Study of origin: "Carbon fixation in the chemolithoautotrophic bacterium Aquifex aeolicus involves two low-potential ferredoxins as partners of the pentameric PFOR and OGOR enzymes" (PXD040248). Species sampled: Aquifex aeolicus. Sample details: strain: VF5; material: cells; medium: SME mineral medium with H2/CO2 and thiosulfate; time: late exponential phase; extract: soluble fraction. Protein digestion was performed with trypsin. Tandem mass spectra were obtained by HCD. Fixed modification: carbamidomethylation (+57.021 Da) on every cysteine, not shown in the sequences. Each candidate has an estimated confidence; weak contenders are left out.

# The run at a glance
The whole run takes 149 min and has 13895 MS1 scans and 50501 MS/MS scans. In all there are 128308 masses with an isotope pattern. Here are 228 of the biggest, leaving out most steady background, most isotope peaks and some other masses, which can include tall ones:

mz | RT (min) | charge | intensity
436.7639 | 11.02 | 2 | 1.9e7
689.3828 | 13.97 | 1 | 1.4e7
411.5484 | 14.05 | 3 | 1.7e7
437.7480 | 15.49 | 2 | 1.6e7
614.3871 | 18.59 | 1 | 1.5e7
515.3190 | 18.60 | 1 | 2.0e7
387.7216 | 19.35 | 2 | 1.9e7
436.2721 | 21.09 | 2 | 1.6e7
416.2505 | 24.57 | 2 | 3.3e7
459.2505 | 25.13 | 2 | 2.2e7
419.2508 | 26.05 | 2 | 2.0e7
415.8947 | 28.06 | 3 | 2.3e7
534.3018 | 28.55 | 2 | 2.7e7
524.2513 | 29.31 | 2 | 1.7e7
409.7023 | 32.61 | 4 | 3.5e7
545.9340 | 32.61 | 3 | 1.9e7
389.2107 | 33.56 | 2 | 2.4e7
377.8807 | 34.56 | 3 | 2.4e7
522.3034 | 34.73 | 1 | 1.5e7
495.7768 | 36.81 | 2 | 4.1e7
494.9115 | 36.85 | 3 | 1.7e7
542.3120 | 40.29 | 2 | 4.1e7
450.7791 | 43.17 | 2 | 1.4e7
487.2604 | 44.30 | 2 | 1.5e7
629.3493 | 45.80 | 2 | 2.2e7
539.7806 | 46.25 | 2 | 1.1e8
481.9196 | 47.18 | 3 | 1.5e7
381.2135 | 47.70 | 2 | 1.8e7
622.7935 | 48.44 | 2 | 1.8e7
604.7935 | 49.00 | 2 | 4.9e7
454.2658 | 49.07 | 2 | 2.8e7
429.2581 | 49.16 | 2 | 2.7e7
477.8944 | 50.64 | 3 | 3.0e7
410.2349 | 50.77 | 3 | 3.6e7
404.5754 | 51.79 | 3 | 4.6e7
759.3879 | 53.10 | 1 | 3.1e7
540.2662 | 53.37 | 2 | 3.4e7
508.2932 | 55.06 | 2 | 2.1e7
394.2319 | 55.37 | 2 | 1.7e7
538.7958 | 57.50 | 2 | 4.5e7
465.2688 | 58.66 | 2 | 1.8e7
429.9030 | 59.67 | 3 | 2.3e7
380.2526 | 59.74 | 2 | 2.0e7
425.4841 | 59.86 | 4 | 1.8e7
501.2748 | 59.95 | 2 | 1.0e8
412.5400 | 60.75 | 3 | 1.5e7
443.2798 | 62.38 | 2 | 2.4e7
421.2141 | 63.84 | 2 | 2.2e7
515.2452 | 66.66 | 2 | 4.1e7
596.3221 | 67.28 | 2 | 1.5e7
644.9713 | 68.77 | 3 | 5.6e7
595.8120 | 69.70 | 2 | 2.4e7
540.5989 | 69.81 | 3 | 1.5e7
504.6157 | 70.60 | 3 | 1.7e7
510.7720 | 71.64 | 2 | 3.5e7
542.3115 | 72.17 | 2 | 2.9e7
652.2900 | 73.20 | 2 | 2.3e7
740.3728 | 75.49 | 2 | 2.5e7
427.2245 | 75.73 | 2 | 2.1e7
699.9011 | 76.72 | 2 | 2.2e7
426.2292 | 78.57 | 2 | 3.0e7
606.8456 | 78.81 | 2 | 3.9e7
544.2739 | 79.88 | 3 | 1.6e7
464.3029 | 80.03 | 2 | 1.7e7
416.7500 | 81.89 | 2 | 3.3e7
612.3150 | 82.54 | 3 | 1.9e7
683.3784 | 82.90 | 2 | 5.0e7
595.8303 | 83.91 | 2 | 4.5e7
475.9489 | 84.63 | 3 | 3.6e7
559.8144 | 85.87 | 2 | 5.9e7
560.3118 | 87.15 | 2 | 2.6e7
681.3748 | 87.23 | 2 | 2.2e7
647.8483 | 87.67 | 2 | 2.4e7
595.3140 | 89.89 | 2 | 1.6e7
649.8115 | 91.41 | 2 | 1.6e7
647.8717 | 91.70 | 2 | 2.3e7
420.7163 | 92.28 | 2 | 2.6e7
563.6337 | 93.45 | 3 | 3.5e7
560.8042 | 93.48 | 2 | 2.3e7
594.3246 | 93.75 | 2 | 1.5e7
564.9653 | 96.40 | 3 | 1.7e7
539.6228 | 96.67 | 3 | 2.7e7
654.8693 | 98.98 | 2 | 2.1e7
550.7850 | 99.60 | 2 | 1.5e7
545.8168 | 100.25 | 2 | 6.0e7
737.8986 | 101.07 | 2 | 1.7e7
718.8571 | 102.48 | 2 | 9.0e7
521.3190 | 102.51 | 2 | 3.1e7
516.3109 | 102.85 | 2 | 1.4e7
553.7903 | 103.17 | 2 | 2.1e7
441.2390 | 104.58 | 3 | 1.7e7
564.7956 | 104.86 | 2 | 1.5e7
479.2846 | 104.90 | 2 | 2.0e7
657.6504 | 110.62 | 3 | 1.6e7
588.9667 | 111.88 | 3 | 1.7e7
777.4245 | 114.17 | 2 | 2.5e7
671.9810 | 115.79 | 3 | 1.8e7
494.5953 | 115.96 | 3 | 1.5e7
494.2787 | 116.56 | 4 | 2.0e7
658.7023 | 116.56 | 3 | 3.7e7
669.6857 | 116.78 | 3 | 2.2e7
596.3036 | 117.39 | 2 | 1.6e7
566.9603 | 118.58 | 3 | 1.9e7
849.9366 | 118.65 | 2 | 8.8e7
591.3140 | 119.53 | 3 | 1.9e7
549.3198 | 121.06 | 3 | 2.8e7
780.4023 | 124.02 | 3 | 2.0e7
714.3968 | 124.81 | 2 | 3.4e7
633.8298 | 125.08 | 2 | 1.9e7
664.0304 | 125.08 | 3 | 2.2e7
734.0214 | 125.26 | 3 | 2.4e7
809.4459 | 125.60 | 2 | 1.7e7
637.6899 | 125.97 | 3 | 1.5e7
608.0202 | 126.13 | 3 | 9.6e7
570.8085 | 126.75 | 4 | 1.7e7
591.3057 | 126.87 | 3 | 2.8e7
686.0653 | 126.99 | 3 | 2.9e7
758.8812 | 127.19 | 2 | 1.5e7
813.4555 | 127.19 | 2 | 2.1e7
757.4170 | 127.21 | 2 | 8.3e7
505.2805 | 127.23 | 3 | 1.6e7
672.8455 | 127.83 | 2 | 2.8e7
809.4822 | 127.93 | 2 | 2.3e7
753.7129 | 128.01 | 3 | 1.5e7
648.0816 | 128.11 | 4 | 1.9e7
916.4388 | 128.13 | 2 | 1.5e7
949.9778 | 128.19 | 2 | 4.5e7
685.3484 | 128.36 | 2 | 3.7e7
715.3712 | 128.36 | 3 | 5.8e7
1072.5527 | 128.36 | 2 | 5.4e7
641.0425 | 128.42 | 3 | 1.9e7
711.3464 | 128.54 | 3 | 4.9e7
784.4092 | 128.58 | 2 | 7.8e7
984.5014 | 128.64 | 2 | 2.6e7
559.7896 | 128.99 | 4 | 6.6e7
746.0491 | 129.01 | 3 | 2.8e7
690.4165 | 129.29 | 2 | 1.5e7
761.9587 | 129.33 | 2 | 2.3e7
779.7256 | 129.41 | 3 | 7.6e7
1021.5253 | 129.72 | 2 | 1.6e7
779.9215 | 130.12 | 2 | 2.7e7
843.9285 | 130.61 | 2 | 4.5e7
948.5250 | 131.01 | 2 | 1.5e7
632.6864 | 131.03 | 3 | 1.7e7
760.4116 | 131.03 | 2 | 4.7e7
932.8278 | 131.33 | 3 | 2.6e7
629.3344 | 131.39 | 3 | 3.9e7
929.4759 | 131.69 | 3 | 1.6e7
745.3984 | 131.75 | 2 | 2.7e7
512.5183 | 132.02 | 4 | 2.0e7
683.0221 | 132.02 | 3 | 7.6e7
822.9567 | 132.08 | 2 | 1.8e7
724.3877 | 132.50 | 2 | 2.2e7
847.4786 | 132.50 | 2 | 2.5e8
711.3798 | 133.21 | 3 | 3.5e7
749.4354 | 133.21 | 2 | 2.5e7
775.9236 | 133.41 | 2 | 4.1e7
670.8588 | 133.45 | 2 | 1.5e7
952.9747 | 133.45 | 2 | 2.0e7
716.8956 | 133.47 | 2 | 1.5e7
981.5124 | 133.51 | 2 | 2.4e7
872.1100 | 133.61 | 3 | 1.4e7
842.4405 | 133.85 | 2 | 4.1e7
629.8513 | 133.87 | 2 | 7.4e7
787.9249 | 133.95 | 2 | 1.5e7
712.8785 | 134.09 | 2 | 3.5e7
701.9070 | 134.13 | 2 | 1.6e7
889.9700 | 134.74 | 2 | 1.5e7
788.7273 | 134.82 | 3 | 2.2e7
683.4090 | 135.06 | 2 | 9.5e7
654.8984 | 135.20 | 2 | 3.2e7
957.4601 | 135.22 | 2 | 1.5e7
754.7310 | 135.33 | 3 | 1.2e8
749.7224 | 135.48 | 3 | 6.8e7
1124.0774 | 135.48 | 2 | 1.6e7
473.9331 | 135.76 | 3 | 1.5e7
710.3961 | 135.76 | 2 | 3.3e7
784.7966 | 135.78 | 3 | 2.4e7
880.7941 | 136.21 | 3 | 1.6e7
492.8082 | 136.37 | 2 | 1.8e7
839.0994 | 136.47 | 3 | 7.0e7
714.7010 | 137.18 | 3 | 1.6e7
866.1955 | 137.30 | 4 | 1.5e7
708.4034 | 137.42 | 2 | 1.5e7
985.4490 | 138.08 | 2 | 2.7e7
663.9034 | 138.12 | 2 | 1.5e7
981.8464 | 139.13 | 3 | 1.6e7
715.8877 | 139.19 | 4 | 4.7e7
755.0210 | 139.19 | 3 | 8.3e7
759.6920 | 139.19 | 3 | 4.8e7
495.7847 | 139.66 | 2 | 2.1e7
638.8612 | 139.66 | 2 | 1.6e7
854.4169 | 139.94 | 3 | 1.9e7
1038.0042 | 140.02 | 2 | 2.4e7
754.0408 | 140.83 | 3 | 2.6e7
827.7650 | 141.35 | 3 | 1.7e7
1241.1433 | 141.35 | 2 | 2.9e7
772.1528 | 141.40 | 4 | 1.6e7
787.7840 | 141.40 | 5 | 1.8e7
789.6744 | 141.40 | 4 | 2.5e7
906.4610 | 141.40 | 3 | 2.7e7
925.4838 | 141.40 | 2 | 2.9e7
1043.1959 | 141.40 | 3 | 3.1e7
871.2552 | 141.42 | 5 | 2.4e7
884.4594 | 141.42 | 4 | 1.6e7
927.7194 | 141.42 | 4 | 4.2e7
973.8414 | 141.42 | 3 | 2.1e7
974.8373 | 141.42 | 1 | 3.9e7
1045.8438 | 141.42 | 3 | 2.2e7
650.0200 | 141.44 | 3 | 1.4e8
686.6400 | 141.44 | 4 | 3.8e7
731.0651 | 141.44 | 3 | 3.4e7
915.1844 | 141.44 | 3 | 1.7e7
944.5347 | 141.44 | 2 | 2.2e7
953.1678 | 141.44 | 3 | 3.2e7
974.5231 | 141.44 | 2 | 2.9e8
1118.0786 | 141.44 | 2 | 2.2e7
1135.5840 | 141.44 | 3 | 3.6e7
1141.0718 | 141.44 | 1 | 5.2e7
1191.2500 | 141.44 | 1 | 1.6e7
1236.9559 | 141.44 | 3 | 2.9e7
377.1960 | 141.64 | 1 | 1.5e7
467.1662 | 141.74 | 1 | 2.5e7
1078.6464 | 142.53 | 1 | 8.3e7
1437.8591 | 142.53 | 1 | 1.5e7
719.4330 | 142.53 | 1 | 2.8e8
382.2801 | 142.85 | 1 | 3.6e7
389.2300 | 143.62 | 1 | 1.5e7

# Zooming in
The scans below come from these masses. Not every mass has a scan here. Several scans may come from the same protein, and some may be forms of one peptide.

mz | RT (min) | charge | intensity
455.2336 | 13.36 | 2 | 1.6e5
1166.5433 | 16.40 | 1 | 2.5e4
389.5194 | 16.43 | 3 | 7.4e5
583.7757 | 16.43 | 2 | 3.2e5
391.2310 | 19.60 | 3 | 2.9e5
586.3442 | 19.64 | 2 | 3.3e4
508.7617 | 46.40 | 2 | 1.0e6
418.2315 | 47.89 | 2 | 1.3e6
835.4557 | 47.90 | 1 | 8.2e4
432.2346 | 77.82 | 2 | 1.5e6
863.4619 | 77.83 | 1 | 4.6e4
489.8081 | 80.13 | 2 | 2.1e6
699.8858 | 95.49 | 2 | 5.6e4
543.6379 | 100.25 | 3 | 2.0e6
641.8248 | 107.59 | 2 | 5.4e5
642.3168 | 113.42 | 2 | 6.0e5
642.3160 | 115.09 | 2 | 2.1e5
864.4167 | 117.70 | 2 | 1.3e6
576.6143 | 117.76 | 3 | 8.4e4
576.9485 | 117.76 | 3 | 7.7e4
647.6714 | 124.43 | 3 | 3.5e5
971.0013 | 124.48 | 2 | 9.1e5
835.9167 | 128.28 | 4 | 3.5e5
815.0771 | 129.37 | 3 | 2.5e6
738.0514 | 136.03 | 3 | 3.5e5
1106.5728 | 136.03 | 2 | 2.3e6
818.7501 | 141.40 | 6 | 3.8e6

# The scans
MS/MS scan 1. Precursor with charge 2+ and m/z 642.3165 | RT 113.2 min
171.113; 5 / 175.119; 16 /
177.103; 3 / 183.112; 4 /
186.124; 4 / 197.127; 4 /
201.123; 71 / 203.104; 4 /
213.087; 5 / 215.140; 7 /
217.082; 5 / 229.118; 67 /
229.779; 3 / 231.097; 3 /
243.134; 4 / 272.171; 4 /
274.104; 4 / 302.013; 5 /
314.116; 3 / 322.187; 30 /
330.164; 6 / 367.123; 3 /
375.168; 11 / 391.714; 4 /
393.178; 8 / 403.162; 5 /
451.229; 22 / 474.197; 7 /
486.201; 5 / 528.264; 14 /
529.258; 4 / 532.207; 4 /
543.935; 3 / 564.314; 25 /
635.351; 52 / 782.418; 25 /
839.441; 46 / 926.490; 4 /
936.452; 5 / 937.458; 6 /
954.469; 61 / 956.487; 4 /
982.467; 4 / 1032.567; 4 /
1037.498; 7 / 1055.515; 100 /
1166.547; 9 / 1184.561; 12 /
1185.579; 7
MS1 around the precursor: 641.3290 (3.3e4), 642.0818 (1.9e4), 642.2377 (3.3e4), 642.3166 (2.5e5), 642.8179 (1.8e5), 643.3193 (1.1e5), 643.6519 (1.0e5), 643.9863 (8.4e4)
Assigned peaks: y1 +R = 175.119, y2 +F = 322.187, y3 +E = 451.229, y4 +I = 564.314, y5 +A = 635.351, y6 +F = 782.418, y6^2+ = 391.714, y7 +G = 839.441, y8 +N[Deamidated] = 954.469, y9 +T = 1055.515, y9^2+ = 528.264, y10 +E = 1184.561, b2 +VE = 229.118, b3 +T = 330.164, y8-H2O = 936.452, y9-H2O = 1037.498, y10-H2O = 1166.547, a2 = 201.123, int ET-CO = 203.104, int ET-H2O = 213.087, int IE-CO = 215.140, int TN[Deamidated] = 217.082, int ET = 231.097, int IE = 243.134, int TN[Deamidated]G = 274.104, y8-H2O isotope = 937.458
Best candidate: VETN[Deamidated]GFAIEFR (0.99)

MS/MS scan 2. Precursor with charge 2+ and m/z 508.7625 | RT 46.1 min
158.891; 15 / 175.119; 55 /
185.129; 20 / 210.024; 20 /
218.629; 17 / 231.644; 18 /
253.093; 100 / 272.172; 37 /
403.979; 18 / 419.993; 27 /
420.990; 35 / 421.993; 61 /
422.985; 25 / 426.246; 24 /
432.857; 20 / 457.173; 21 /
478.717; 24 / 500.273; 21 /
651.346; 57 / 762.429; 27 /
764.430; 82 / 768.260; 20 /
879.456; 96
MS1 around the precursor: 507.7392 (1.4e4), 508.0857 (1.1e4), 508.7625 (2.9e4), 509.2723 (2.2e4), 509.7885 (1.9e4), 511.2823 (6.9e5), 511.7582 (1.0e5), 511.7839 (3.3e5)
Assigned peaks: y1 +R = 175.119, y5 = 651.346, y6 +I = 764.430, y7 +D = 879.456, b2 +HD = 253.093
Best candidate: HDITFVER (0.99)

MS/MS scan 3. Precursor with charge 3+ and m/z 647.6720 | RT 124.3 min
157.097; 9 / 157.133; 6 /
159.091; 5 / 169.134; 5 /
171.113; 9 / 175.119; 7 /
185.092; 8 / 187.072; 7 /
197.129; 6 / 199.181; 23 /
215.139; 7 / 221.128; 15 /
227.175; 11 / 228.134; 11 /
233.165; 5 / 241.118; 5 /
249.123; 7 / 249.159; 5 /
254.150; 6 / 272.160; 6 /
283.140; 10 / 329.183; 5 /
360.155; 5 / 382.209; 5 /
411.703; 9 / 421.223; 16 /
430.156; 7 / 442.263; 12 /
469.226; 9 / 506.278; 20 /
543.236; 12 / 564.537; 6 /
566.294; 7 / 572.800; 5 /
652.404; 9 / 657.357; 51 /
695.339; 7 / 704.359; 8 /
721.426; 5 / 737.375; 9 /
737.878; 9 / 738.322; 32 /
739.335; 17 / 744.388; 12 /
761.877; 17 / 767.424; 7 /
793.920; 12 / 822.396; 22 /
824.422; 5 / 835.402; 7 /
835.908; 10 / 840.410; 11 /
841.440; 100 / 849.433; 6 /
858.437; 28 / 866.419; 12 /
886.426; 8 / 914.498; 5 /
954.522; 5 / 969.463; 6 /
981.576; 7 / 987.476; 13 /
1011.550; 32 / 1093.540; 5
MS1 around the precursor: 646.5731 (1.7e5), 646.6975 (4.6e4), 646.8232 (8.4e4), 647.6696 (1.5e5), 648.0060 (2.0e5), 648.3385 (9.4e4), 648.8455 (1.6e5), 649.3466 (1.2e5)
Assigned peaks: y6 = 657.357, y6^2+ = 329.183, y7 +S = 744.388, y8 +P = 841.440, y8^2+ = 421.223, y9 +I = 954.522, b2 +IN = 228.134, b5 +AED = 543.236, b8 +PVT = 840.410, b9 +F = 987.476, y8-NH3 = 824.422, b8-H2O = 822.396, b9-H2O = 969.463, int PGQ = 283.140, int PGQV = 382.209, int NAED = 430.156, int PSPGQV = 566.294
Best candidate: INAEDPVTFIPSPGQVEK (0.90)

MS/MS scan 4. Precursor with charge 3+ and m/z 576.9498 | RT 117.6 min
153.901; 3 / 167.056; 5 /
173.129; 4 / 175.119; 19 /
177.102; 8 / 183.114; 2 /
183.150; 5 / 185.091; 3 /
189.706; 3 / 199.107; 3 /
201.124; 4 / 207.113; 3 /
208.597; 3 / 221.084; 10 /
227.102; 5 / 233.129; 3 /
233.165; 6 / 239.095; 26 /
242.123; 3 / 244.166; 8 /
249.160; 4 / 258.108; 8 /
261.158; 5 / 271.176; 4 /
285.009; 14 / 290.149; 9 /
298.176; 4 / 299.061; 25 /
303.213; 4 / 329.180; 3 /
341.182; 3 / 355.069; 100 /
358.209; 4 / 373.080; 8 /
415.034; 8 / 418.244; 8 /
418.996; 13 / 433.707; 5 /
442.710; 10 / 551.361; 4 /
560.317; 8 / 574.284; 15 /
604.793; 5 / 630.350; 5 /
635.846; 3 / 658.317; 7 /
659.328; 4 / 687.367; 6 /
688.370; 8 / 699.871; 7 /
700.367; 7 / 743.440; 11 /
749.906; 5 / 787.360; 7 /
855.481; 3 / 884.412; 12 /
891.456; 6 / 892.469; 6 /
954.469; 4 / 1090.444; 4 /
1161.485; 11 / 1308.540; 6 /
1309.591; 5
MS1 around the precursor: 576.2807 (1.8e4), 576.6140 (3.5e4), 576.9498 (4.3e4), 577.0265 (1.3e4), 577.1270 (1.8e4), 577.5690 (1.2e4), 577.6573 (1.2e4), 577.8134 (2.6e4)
Assigned peaks: y2 +PK = 244.166, y3 +N = 358.209, y5 +SE = 574.284, y6 +L = 687.367, y8 +GF = 891.456, y11^2+ +PGY = 604.793, b3 +ADA = 258.108, y3-NH3 = 341.182, y6 isotope = 688.370
Best candidate: ADAVYPGYGFLSENPK picked at isotope +1 (0.90)

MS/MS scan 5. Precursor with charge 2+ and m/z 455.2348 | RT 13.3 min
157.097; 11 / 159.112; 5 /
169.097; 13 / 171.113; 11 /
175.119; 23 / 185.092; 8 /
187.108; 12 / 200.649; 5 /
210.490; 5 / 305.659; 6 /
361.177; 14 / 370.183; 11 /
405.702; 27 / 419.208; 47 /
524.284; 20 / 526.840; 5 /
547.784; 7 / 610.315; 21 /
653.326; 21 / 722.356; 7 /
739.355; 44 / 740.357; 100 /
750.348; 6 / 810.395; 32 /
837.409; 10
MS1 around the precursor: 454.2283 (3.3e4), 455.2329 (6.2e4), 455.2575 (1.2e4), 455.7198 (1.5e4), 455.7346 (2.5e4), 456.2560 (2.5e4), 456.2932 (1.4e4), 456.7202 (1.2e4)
Assigned peaks: y1 +R = 175.119, y4 +FCK = 610.315, y4^2+ = 305.659, y5 +E = 739.355, y5^2+ = 370.183, y6 +A = 810.395, y6^2+ = 405.702, b2 +VA = 171.113, y5-H2O^2+ = 361.177
Best candidate: VAEFCKR (0.98)

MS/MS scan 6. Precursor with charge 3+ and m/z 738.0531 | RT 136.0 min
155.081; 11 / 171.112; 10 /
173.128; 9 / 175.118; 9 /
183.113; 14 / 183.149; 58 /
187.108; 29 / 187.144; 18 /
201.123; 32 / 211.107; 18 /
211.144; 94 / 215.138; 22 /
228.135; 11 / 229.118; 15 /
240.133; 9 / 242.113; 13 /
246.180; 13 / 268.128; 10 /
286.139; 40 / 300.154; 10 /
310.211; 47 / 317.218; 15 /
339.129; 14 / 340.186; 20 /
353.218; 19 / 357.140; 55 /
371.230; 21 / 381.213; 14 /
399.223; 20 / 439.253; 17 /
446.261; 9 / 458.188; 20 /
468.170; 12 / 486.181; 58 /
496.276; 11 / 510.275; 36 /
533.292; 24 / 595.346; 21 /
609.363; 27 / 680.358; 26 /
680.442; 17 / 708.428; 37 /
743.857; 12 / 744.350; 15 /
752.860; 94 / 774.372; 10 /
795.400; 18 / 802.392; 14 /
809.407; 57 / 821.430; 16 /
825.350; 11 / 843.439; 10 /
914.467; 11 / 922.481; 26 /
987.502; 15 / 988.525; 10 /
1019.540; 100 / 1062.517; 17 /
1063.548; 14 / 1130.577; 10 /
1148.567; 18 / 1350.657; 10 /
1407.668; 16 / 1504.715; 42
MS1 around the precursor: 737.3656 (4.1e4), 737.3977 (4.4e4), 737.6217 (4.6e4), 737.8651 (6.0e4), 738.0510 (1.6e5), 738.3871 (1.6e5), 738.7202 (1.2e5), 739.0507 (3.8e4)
Assigned peaks: y2 +VK = 246.180, y3 +A = 317.218, y4 +E = 446.261, y5 +S = 533.292, y6 +F = 680.358, y7 +E = 809.407, y8 +L = 922.481, y9 +P = 1019.540, y9^2+ = 510.275, y13 = 1407.668, y14 +P = 1504.715, y14^2+ = 752.860, y15^2+ +V = 802.392, b2 +EV = 229.118, b3 +G = 286.139, b4 +L = 399.223, b5 +P = 496.276, b6 +L = 609.363, b7 +V = 708.428, y10-H2O = 1130.577, y14-H2O^2+ = 743.857, y14-NH3^2+ = 744.350, b2-H2O = 211.107, b3-H2O = 268.128, b4-H2O = 381.213, a2 = 201.123, a4 = 371.230, int PG = 155.081, int GL = 171.112, int LP-CO = 183.149, int LP = 211.144, int PGS = 242.113, int EAV = 300.154, int PLV = 310.211, int EPL = 340.186, int PGSD = 357.140, int PGSDE = 486.181
Best candidate: EVGLPLVPGSDEPLEFSEAVK (0.99)

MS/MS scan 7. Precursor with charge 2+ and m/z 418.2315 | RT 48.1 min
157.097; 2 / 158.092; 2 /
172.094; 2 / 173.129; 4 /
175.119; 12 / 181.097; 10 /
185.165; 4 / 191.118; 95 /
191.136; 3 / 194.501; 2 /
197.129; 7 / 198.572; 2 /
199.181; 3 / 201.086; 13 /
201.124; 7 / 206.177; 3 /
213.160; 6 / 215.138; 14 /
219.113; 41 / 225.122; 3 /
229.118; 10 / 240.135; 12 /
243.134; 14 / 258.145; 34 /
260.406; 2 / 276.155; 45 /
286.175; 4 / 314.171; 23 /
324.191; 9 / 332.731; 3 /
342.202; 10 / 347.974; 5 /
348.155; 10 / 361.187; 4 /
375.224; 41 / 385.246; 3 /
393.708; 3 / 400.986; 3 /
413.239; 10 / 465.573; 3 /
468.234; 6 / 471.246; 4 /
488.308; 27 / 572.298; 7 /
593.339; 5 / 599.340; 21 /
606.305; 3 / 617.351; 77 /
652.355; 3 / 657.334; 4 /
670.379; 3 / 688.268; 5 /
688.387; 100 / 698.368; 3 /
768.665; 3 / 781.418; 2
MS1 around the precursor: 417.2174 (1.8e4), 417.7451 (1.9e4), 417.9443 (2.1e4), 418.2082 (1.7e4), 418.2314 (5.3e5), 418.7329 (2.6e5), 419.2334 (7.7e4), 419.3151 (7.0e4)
Assigned peaks: y2 +EK = 276.155, y3 +V = 375.224, y4 +I = 488.308, y5 +E = 617.351, y6 +A = 688.387, b2 +FA = 219.113, b3 +E = 348.155, y2-H2O = 258.145, y5-H2O = 599.340, y6-H2O = 670.379, a2 = 191.118, int IV-CO = 185.165, int AE = 201.086, int VE-CO = 201.124, int IV = 213.160, int EI-CO = 215.138, int EI-H2O = 225.122, int VE = 229.118, int EI = 243.134, int AEI = 314.171, int EIV-H2O = 324.191, int EIV = 342.202, int AEIV = 413.239, int EIVE = 471.246
Best candidate: FAEIVEK (0.99)

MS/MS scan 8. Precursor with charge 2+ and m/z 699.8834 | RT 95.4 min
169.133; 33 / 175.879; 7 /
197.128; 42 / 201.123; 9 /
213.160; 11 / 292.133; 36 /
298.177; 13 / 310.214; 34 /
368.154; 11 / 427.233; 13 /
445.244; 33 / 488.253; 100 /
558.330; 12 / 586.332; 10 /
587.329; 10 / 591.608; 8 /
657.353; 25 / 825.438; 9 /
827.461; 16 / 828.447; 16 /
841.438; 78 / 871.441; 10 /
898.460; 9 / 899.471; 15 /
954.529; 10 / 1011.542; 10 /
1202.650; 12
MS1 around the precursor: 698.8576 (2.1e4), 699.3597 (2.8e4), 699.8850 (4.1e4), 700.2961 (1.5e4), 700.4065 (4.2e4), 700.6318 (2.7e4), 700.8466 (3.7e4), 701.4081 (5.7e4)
Relative to scan 3, this peptide measures about 542.24 Da lighter. Recurring here: that scan's y6, y8 and y9. Moved by the same mass: scan 3's b9 to 445.244 (b4 here).
Assigned peaks: y6 = 657.353, y8 +PS = 841.438, y9 +I = 954.529, y11 +TF = 1202.650, b2 +PV = 197.128, b3 +T = 298.177, b4 +F = 445.244, b5 +I = 558.330, b4-H2O = 427.233, a2 = 169.133, int VT = 201.123
Best candidate: PVTFIPSPGQVEK (0.90)

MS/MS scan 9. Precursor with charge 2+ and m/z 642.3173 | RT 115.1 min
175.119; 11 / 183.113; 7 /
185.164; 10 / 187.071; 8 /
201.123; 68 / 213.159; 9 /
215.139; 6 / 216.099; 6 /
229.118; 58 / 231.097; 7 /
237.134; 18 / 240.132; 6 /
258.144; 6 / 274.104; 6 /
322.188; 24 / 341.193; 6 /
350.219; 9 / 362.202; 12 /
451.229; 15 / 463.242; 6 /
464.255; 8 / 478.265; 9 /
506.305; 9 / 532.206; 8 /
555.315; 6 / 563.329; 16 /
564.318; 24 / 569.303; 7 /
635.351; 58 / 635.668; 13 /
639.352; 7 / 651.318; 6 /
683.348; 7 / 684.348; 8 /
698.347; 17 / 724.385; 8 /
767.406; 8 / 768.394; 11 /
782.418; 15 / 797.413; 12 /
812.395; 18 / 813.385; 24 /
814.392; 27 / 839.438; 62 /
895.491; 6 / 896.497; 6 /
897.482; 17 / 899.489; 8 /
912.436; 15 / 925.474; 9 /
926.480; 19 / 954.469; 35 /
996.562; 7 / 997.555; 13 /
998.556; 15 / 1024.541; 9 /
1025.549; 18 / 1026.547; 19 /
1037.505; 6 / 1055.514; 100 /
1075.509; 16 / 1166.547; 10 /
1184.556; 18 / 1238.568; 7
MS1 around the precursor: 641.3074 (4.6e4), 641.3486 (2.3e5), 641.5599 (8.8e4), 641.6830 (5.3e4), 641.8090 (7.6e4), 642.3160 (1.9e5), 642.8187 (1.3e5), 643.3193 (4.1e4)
The same precursor as scan 1, but 2 min later. Shared peaks include that scan's y3, y4, y5, y6, y7, y8, y9 and y10.
Assigned peaks: y1 +R = 175.119, y2 +F = 322.188, y3 +E = 451.229, y4 +I = 564.318, y5 +A = 635.351, y6 +F = 782.418, y7 +G = 839.438, y8 +N[Deamidated] = 954.469, y9 +T = 1055.514, y10 +E = 1184.556, b2 +VE = 229.118, y9-H2O = 1037.505, y10-H2O = 1166.547, a2 = 201.123, int ET = 231.097, int TN[Deamidated]G = 274.104
Best candidate: VETN[Deamidated]GFAIEFR (0.99)

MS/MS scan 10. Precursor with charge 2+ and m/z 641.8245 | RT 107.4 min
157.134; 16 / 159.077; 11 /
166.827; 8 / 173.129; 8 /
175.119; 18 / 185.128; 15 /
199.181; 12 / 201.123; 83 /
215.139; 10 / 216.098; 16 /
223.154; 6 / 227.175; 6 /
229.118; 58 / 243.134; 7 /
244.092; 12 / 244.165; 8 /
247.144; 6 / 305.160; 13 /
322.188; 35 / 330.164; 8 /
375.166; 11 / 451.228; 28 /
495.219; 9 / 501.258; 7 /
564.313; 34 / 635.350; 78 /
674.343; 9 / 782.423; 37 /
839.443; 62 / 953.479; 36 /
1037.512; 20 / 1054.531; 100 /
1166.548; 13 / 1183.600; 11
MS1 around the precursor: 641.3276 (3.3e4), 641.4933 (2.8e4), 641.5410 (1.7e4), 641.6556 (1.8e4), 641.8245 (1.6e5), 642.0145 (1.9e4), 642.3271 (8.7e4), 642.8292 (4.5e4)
Against scan 1, this peptide measures about 0.98 Da lighter. The peaks in common include scan 1's b3, y1, y2, y3, y4, y5, y6 and y7. Shifted by that mass: scan 1's y8 to 953.479, y9 to 1054.531.
Assigned peaks: y1 +R = 175.119, y2 +F = 322.188, y3 +E = 451.228, y4 +I = 564.313, y5 +A = 635.350, y6 +F = 782.423, y7 +G = 839.443, y8 +N = 953.479, y9 +T = 1054.531, b2 +VE = 229.118, b3 +T = 330.164, y2-NH3 = 305.160, y9-NH3 = 1037.512, y10-NH3 = 1166.548, a2 = 201.123, int AI-CO = 157.134, int AI = 185.128, int IE-CO = 215.139, int TN = 216.098, int IE = 243.134
Best candidate: VETNGFAIEFR (0.99)

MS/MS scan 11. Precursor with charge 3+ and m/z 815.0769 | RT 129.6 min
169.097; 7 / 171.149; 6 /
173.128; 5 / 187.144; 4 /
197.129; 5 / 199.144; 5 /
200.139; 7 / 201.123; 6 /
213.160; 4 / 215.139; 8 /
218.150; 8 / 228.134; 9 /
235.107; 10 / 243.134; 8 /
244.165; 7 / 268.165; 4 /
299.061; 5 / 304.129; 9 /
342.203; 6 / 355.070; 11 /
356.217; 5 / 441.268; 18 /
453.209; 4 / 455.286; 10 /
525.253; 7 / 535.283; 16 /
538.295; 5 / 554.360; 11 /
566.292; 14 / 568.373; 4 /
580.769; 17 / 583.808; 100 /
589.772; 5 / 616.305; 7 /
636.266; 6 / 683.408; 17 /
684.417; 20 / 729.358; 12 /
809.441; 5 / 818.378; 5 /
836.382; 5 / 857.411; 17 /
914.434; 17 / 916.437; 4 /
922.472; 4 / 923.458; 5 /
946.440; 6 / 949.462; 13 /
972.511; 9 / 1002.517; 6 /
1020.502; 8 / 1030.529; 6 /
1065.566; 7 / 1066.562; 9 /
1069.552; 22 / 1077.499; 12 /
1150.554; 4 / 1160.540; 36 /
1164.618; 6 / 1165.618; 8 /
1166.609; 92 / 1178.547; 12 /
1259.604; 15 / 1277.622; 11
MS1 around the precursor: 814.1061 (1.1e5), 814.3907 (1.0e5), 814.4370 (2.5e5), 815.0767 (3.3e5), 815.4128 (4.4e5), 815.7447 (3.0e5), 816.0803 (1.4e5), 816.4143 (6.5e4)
Assigned peaks: y2 +AK = 218.150, y7 = 809.441, y8 +Y = 972.511, y9 +P = 1069.552, y9^2+ = 535.283, y10 +P = 1166.609, y10^2+ = 583.808, b4 = 453.209, b5 +L = 566.292, b6 +Y = 729.358, b7 +Q = 857.411, b8 +G = 914.434, b9 +Y = 1077.499, b10 +T = 1178.547, b10^2+ = 589.772, b11 +V = 1277.622, y2-H2O = 200.139, y2-NH3 = 201.123, b10-H2O = 1160.540, b10-H2O^2+ = 580.769, b11-H2O = 1259.604, a5 = 538.295, a10 = 1150.554, int VP = 197.129, int PPYYD = 636.266
Best candidate: VDTHLYQGYTVPPYYDSLLAK (0.99)

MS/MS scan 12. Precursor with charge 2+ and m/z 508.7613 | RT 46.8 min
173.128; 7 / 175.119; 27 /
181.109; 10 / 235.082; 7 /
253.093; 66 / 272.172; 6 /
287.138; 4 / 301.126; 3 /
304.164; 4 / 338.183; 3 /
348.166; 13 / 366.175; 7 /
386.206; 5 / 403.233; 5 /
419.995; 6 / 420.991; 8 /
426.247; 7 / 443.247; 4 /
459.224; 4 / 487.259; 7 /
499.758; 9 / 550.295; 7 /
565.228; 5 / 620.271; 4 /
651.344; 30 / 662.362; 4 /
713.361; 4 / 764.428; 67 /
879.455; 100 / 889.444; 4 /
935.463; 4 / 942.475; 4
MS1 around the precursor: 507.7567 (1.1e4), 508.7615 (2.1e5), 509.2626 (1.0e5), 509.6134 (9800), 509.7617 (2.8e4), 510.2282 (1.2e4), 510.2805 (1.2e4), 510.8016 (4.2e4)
The same precursor as scan 2. Recurring here: that scan's b2, y1, y5, y6 and y7.
Assigned peaks: y1 +R = 175.119, y2 +E = 304.164, y3 +V = 403.233, y4 +F = 550.295, y5 +T = 651.344, y6 +I = 764.428, y7 +D = 879.455, b2 +HD = 253.093, b3 +I = 366.175, b6 +TFV = 713.361, y2-NH3 = 287.138, y3-NH3 = 386.206, b2-H2O = 235.082, b3-H2O = 348.166, a3 = 338.183, parent-H2O^2+ = 499.758
Best candidate: HDITFVER (0.99)

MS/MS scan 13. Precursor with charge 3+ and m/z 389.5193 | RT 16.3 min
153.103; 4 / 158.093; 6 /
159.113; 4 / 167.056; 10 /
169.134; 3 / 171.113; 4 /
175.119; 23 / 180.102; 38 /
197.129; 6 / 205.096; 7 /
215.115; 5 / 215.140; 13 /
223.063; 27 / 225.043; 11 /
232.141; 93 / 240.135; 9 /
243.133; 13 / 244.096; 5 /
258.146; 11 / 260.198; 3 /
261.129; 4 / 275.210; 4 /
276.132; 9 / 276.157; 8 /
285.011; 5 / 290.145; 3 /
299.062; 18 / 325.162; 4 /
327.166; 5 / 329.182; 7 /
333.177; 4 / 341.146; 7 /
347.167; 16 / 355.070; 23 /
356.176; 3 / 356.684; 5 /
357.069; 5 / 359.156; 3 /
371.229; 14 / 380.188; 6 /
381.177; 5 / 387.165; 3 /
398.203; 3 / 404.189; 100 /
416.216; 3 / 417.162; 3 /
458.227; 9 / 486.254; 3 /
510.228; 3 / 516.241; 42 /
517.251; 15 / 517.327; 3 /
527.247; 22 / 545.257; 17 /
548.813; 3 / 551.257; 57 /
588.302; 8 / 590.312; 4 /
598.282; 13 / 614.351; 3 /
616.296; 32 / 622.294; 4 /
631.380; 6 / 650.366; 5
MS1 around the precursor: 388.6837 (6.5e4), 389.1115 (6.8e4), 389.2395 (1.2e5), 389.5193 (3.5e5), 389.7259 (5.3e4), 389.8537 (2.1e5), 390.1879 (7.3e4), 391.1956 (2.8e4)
Assigned peaks: y1 +R = 175.119, y2 +G = 232.141, y3 +D = 347.167, y4 +G = 404.189, y5 +F = 551.257, y5^2+ = 276.132, y6 +A = 622.294, b2 +KE = 258.146, b3 +A = 329.182, b4 +E = 458.227, b5 +S = 545.257, b6 +A = 616.296, y1-NH3 = 158.093, y2-NH3 = 215.115, y4-NH3 = 387.165, b2-H2O = 240.135, b5-H2O = 527.247, b6-H2O = 598.282, a6 = 588.302, int FG = 205.096, int AESA = 359.156, int EAES = 417.162
Best candidate: KEAESAFGDGR (0.99)

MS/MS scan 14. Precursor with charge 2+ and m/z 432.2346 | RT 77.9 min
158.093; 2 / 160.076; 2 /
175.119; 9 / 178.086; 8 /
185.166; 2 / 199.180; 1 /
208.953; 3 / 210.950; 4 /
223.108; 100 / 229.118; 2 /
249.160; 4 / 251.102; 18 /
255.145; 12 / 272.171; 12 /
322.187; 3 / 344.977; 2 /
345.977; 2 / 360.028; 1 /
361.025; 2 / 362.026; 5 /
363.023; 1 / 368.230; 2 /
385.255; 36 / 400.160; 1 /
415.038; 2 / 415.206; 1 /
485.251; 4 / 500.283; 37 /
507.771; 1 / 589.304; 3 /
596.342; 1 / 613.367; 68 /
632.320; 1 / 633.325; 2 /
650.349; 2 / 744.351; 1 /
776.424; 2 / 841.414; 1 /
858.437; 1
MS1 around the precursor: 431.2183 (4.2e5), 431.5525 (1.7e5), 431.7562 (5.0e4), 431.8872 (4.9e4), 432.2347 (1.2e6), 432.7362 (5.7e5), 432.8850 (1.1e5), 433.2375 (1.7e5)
Assigned peaks: y1 +R = 175.119, y2 +P = 272.171, y3 +I = 385.255, y4 +D = 500.283, y5 +L = 613.367, y6 +Y = 776.424, b2 +SY = 251.102, y1-NH3 = 158.093, y2-NH3 = 255.145, y3-NH3 = 368.230, y5-NH3 = 596.342, a2 = 223.108, int LD = 229.118
Best candidate: SYLDIPR (0.99)

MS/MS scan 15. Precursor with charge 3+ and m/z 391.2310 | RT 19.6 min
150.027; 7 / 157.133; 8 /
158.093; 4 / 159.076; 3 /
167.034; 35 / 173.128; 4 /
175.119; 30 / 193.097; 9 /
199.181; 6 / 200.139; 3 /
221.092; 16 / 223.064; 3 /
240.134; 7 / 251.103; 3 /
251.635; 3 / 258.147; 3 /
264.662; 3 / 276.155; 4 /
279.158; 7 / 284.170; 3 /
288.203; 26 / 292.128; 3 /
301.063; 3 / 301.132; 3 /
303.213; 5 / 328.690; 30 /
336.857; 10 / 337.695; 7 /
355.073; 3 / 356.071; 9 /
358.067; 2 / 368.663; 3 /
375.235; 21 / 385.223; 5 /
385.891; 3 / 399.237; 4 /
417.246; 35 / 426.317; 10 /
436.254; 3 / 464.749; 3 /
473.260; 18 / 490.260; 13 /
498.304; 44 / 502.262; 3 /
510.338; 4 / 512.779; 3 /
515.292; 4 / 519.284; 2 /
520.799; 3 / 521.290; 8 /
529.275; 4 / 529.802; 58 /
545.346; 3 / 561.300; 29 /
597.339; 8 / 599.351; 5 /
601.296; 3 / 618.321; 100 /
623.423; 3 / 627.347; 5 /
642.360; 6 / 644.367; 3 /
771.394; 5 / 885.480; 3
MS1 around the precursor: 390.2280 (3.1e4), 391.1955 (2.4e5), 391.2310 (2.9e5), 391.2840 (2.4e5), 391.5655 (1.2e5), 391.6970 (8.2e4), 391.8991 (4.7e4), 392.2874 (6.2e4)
Assigned peaks: y1 +R = 175.119, y2 +L = 288.203, y3 +E = 417.246, y4 +K = 545.346, y5^2+ +E = 337.695, y7^2+ +RD = 473.260, y8^2+ +I = 529.802, b4 = 498.304, b5 +E = 627.347, y1-NH3 = 158.093, y3-H2O = 399.237, y4-NH3^2+ = 264.662, y5-H2O^2+ = 328.690, y6-H2O = 771.394, y7-NH3^2+ = 464.749, y8-H2O^2+ = 520.799, y8-NH3^2+ = 521.290, a2 = 199.181, a5 = 599.351, int EK-H2O = 240.134, int EK = 258.147, int IRD = 385.223, int RDEK = 529.275
Best candidate: IIRDEKELR (0.99)
Another precursor seems to contribute: YGADTVR, charge 2, m/z 391.20; its peaks: b2 = 221.092, b3 = 292.128, y3 = 375.235, y4 = 490.260, y5 = 561.300, y6 = 618.321

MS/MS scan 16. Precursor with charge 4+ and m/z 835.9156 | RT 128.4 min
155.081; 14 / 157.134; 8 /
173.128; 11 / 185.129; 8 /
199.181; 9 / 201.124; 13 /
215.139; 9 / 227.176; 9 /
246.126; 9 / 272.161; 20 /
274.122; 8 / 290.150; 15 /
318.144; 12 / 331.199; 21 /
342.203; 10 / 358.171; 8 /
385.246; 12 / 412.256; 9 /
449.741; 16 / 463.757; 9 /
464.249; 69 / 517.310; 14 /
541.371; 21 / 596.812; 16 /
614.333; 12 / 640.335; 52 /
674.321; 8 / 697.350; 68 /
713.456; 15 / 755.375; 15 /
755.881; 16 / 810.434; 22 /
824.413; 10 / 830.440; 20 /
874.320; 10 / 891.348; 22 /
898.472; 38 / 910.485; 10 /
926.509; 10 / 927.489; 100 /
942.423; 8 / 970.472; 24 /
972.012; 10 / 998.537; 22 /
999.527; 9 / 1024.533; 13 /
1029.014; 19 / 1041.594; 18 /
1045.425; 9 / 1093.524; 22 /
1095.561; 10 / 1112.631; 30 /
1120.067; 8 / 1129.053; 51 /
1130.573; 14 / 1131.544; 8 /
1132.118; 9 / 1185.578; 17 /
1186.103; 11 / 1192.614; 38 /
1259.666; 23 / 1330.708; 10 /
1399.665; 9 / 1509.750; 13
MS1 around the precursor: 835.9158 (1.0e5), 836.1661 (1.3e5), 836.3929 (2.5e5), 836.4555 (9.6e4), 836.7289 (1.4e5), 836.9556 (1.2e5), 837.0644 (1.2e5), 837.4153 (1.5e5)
Assigned peaks: y3 +PSK = 331.199, y6 +PPD = 640.335, y7 +G = 697.350, y8 +I = 810.434, y9 +C = 970.472, y21^2+ = 1131.544, b2 +TV = 201.124, b3 +A = 272.161, b4 +I = 385.246, b19^2+ = 1029.014, b20^2+ +E = 1093.524, b21^2+ +A = 1129.053, b22^2+ +I = 1185.578, b21-H2O^2+ = 1120.067, a2 = 173.128, int VEL = 342.203, int DKN = 358.171
Best candidate: TVAIYSEADKNSLHVELADEAICIGPPDPSK picked at isotope +1 (0.90)

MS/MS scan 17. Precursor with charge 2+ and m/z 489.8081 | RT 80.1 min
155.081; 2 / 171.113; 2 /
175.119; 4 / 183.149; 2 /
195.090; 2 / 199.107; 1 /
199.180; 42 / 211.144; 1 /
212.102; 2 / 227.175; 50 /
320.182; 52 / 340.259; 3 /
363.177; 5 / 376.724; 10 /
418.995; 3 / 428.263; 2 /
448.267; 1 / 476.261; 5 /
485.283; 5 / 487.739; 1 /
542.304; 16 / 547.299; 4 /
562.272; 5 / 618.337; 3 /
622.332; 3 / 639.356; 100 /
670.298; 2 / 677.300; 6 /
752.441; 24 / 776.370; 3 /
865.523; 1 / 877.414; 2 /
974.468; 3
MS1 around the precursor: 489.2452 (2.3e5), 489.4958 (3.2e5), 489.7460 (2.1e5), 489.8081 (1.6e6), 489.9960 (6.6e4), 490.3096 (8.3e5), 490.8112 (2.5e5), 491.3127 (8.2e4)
Assigned peaks: y1 +R = 175.119, y4 +PGV = 428.263, y5 +G = 485.283, y6 +G = 542.304, y7 +P = 639.356, y7^2+ = 320.182, y8 +L = 752.441, y8^2+ = 376.724, y9 +I = 865.523, b2 +LI = 227.175, b3 +L = 340.259, y7-NH3 = 622.332, a2 = 199.180, int PG = 155.081, int LP-CO = 183.149, int LP = 211.144, int PGG = 212.102
Best candidate: LILPGGPGVR (0.99)

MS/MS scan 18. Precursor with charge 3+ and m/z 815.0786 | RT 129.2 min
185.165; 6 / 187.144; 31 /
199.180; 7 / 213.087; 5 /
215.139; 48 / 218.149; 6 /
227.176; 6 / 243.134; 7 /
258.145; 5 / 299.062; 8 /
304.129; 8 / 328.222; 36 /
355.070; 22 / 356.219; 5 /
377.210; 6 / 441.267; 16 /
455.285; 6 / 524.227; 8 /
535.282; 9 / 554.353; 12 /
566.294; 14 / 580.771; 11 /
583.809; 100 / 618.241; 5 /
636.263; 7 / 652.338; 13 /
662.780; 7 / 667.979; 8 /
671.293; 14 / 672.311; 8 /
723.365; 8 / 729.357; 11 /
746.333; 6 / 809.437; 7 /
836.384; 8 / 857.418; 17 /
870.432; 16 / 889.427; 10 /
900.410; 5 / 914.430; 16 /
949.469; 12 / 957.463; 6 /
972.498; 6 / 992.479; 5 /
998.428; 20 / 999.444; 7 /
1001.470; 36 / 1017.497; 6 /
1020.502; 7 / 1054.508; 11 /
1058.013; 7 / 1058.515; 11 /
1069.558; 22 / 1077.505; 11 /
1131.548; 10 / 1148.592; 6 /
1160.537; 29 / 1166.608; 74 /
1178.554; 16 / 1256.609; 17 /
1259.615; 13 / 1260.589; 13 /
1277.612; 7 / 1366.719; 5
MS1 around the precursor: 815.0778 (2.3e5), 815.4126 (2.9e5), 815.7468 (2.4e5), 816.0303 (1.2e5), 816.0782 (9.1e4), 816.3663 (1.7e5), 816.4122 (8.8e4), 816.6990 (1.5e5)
The same precursor as scan 11 and at about the same time. Recurring here: that scan's b11, y2, y7, y8, y9, y9^2+, y10 and y10^2+.
Assigned peaks: y2 +AK = 218.149, y7 = 809.437, y8 +Y = 972.498, y9 +P = 1069.558, y9^2+ = 535.282, y10 +P = 1166.608, y10^2+ = 583.809, y12 +TV = 1366.719, b5 = 566.294, b6 +Y = 729.357, b7 +Q = 857.418, b8 +G = 914.430, b9 +Y = 1077.505, b10 +T = 1178.554, b11 +V = 1277.612, y10-H2O = 1148.592, b10-H2O = 1160.537, b10-H2O^2+ = 580.771, b11-H2O = 1259.615, b11-NH3 = 1260.589, int LL-CO = 199.180, int LL = 227.176, int PPYYD = 636.263
Best candidate: VDTHLYQGYTVPPYYDSLLAK (0.99)

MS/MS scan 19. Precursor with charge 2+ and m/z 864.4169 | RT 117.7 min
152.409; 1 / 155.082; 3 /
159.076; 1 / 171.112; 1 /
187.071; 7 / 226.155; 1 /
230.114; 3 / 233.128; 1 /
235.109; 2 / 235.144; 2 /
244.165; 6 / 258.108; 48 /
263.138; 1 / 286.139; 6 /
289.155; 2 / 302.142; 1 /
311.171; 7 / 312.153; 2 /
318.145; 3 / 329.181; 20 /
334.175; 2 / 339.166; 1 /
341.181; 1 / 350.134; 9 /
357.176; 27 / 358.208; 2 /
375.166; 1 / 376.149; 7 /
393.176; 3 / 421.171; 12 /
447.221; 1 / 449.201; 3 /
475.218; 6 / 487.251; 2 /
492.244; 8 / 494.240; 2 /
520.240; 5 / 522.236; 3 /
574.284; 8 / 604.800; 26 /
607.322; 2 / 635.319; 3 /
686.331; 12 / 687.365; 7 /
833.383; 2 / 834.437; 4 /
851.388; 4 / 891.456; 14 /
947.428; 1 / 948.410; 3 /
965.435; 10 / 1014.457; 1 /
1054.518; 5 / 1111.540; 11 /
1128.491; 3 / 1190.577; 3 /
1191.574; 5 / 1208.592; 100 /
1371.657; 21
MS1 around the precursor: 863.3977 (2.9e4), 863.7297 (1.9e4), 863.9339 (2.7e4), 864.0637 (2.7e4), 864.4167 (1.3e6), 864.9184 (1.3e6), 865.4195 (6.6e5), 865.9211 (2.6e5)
Assigned peaks: y2 +PK = 244.165, y3 +N = 358.208, y4 +E = 487.251, y5 +S = 574.284, y6 +L = 687.365, y7 +F = 834.437, y8 +G = 891.456, y9 +Y = 1054.518, y10 +G = 1111.540, y11 +P = 1208.592, y11^2+ = 604.800, y12 +Y = 1371.657, y12^2+ = 686.331, b2 +AD = 187.071, b3 +A = 258.108, b4 +V = 357.176, b5 +Y = 520.240, y2-H2O = 226.155, y3-NH3 = 341.181, y11-H2O = 1190.577, y11-NH3 = 1191.574, b4-H2O = 339.166, a2 = 159.076, a3 = 230.114, a4 = 329.181, a5 = 492.244, int PG = 155.082, int AV = 171.112, int VY-CO = 235.144, int VY = 263.138, int DAV = 286.139, int YPG = 318.145, int AVY = 334.175, int PGYG = 375.166, int DAVY = 449.201, int PGYGF = 522.236, int PGYGFL = 635.319
Best candidate: ADAVYPGYGFLSENPK (0.99)

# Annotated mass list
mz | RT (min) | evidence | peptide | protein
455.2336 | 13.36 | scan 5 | VAEFCKR | accC1
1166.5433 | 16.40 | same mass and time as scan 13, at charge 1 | KEAESAFGDGR | accC1
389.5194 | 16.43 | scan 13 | KEAESAFGDGR | accC1
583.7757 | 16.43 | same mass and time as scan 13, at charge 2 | KEAESAFGDGR | accC1
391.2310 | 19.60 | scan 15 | IIRDEKELR | accC1
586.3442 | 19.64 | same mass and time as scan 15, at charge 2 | IIRDEKELR | accC1
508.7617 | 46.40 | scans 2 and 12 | HDITFVER | accC1
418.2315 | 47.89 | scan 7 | FAEIVEK | accC1
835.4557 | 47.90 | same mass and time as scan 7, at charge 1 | FAEIVEK | accC1
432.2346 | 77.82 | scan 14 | SYLDIPR | accC1
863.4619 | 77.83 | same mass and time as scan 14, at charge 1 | SYLDIPR | accC1
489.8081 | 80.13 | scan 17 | LILPGGPGVR | accC1
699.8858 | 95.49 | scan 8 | PVTFIPSPGQVEK | accC1
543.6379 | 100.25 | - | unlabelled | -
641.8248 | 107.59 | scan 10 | VETNGFAIEFR | accC1
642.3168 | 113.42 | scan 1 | VETN[Deamidated]GFAIEFR | accC1
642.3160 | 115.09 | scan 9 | VETN[Deamidated]GFAIEFR | accC1
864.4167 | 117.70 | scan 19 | ADAVYPGYGFLSENPK | accC1
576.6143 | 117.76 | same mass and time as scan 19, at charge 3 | ADAVYPGYGFLSENPK | accC1
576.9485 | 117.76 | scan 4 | ADAVYPGYGFLSENPK picked at isotope +1 | accC1
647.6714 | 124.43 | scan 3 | INAEDPVTFIPSPGQVEK | accC1
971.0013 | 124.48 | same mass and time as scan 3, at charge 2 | INAEDPVTFIPSPGQVEK | accC1
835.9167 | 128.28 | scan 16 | TVAIYSEADKNSLHVELADEAICIGPPDPSK picked at isotope +1 | accC1
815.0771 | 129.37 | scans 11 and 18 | VDTHLYQGYTVPPYYDSLLAK | accC1
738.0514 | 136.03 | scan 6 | EVGLPLVPGSDEPLEFSEAVK | accC1
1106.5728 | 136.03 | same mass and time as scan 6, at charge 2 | EVGLPLVPGSDEPLEFSEAVK | accC1
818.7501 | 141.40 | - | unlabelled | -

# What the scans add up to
- Scans 1, 2, 3, 4, 5, 6, 7, 8, 9, 10, 11, 12, 13, 14, 15, 16, 17, 18 and 19: 14 peptides of Biotin carboxylase (accC1, O67580). These scans cover residues 28-65, 75-97, 125-145, 169-177, 185-195, 258-264, 325-384 and 434-441 of its 444 residues.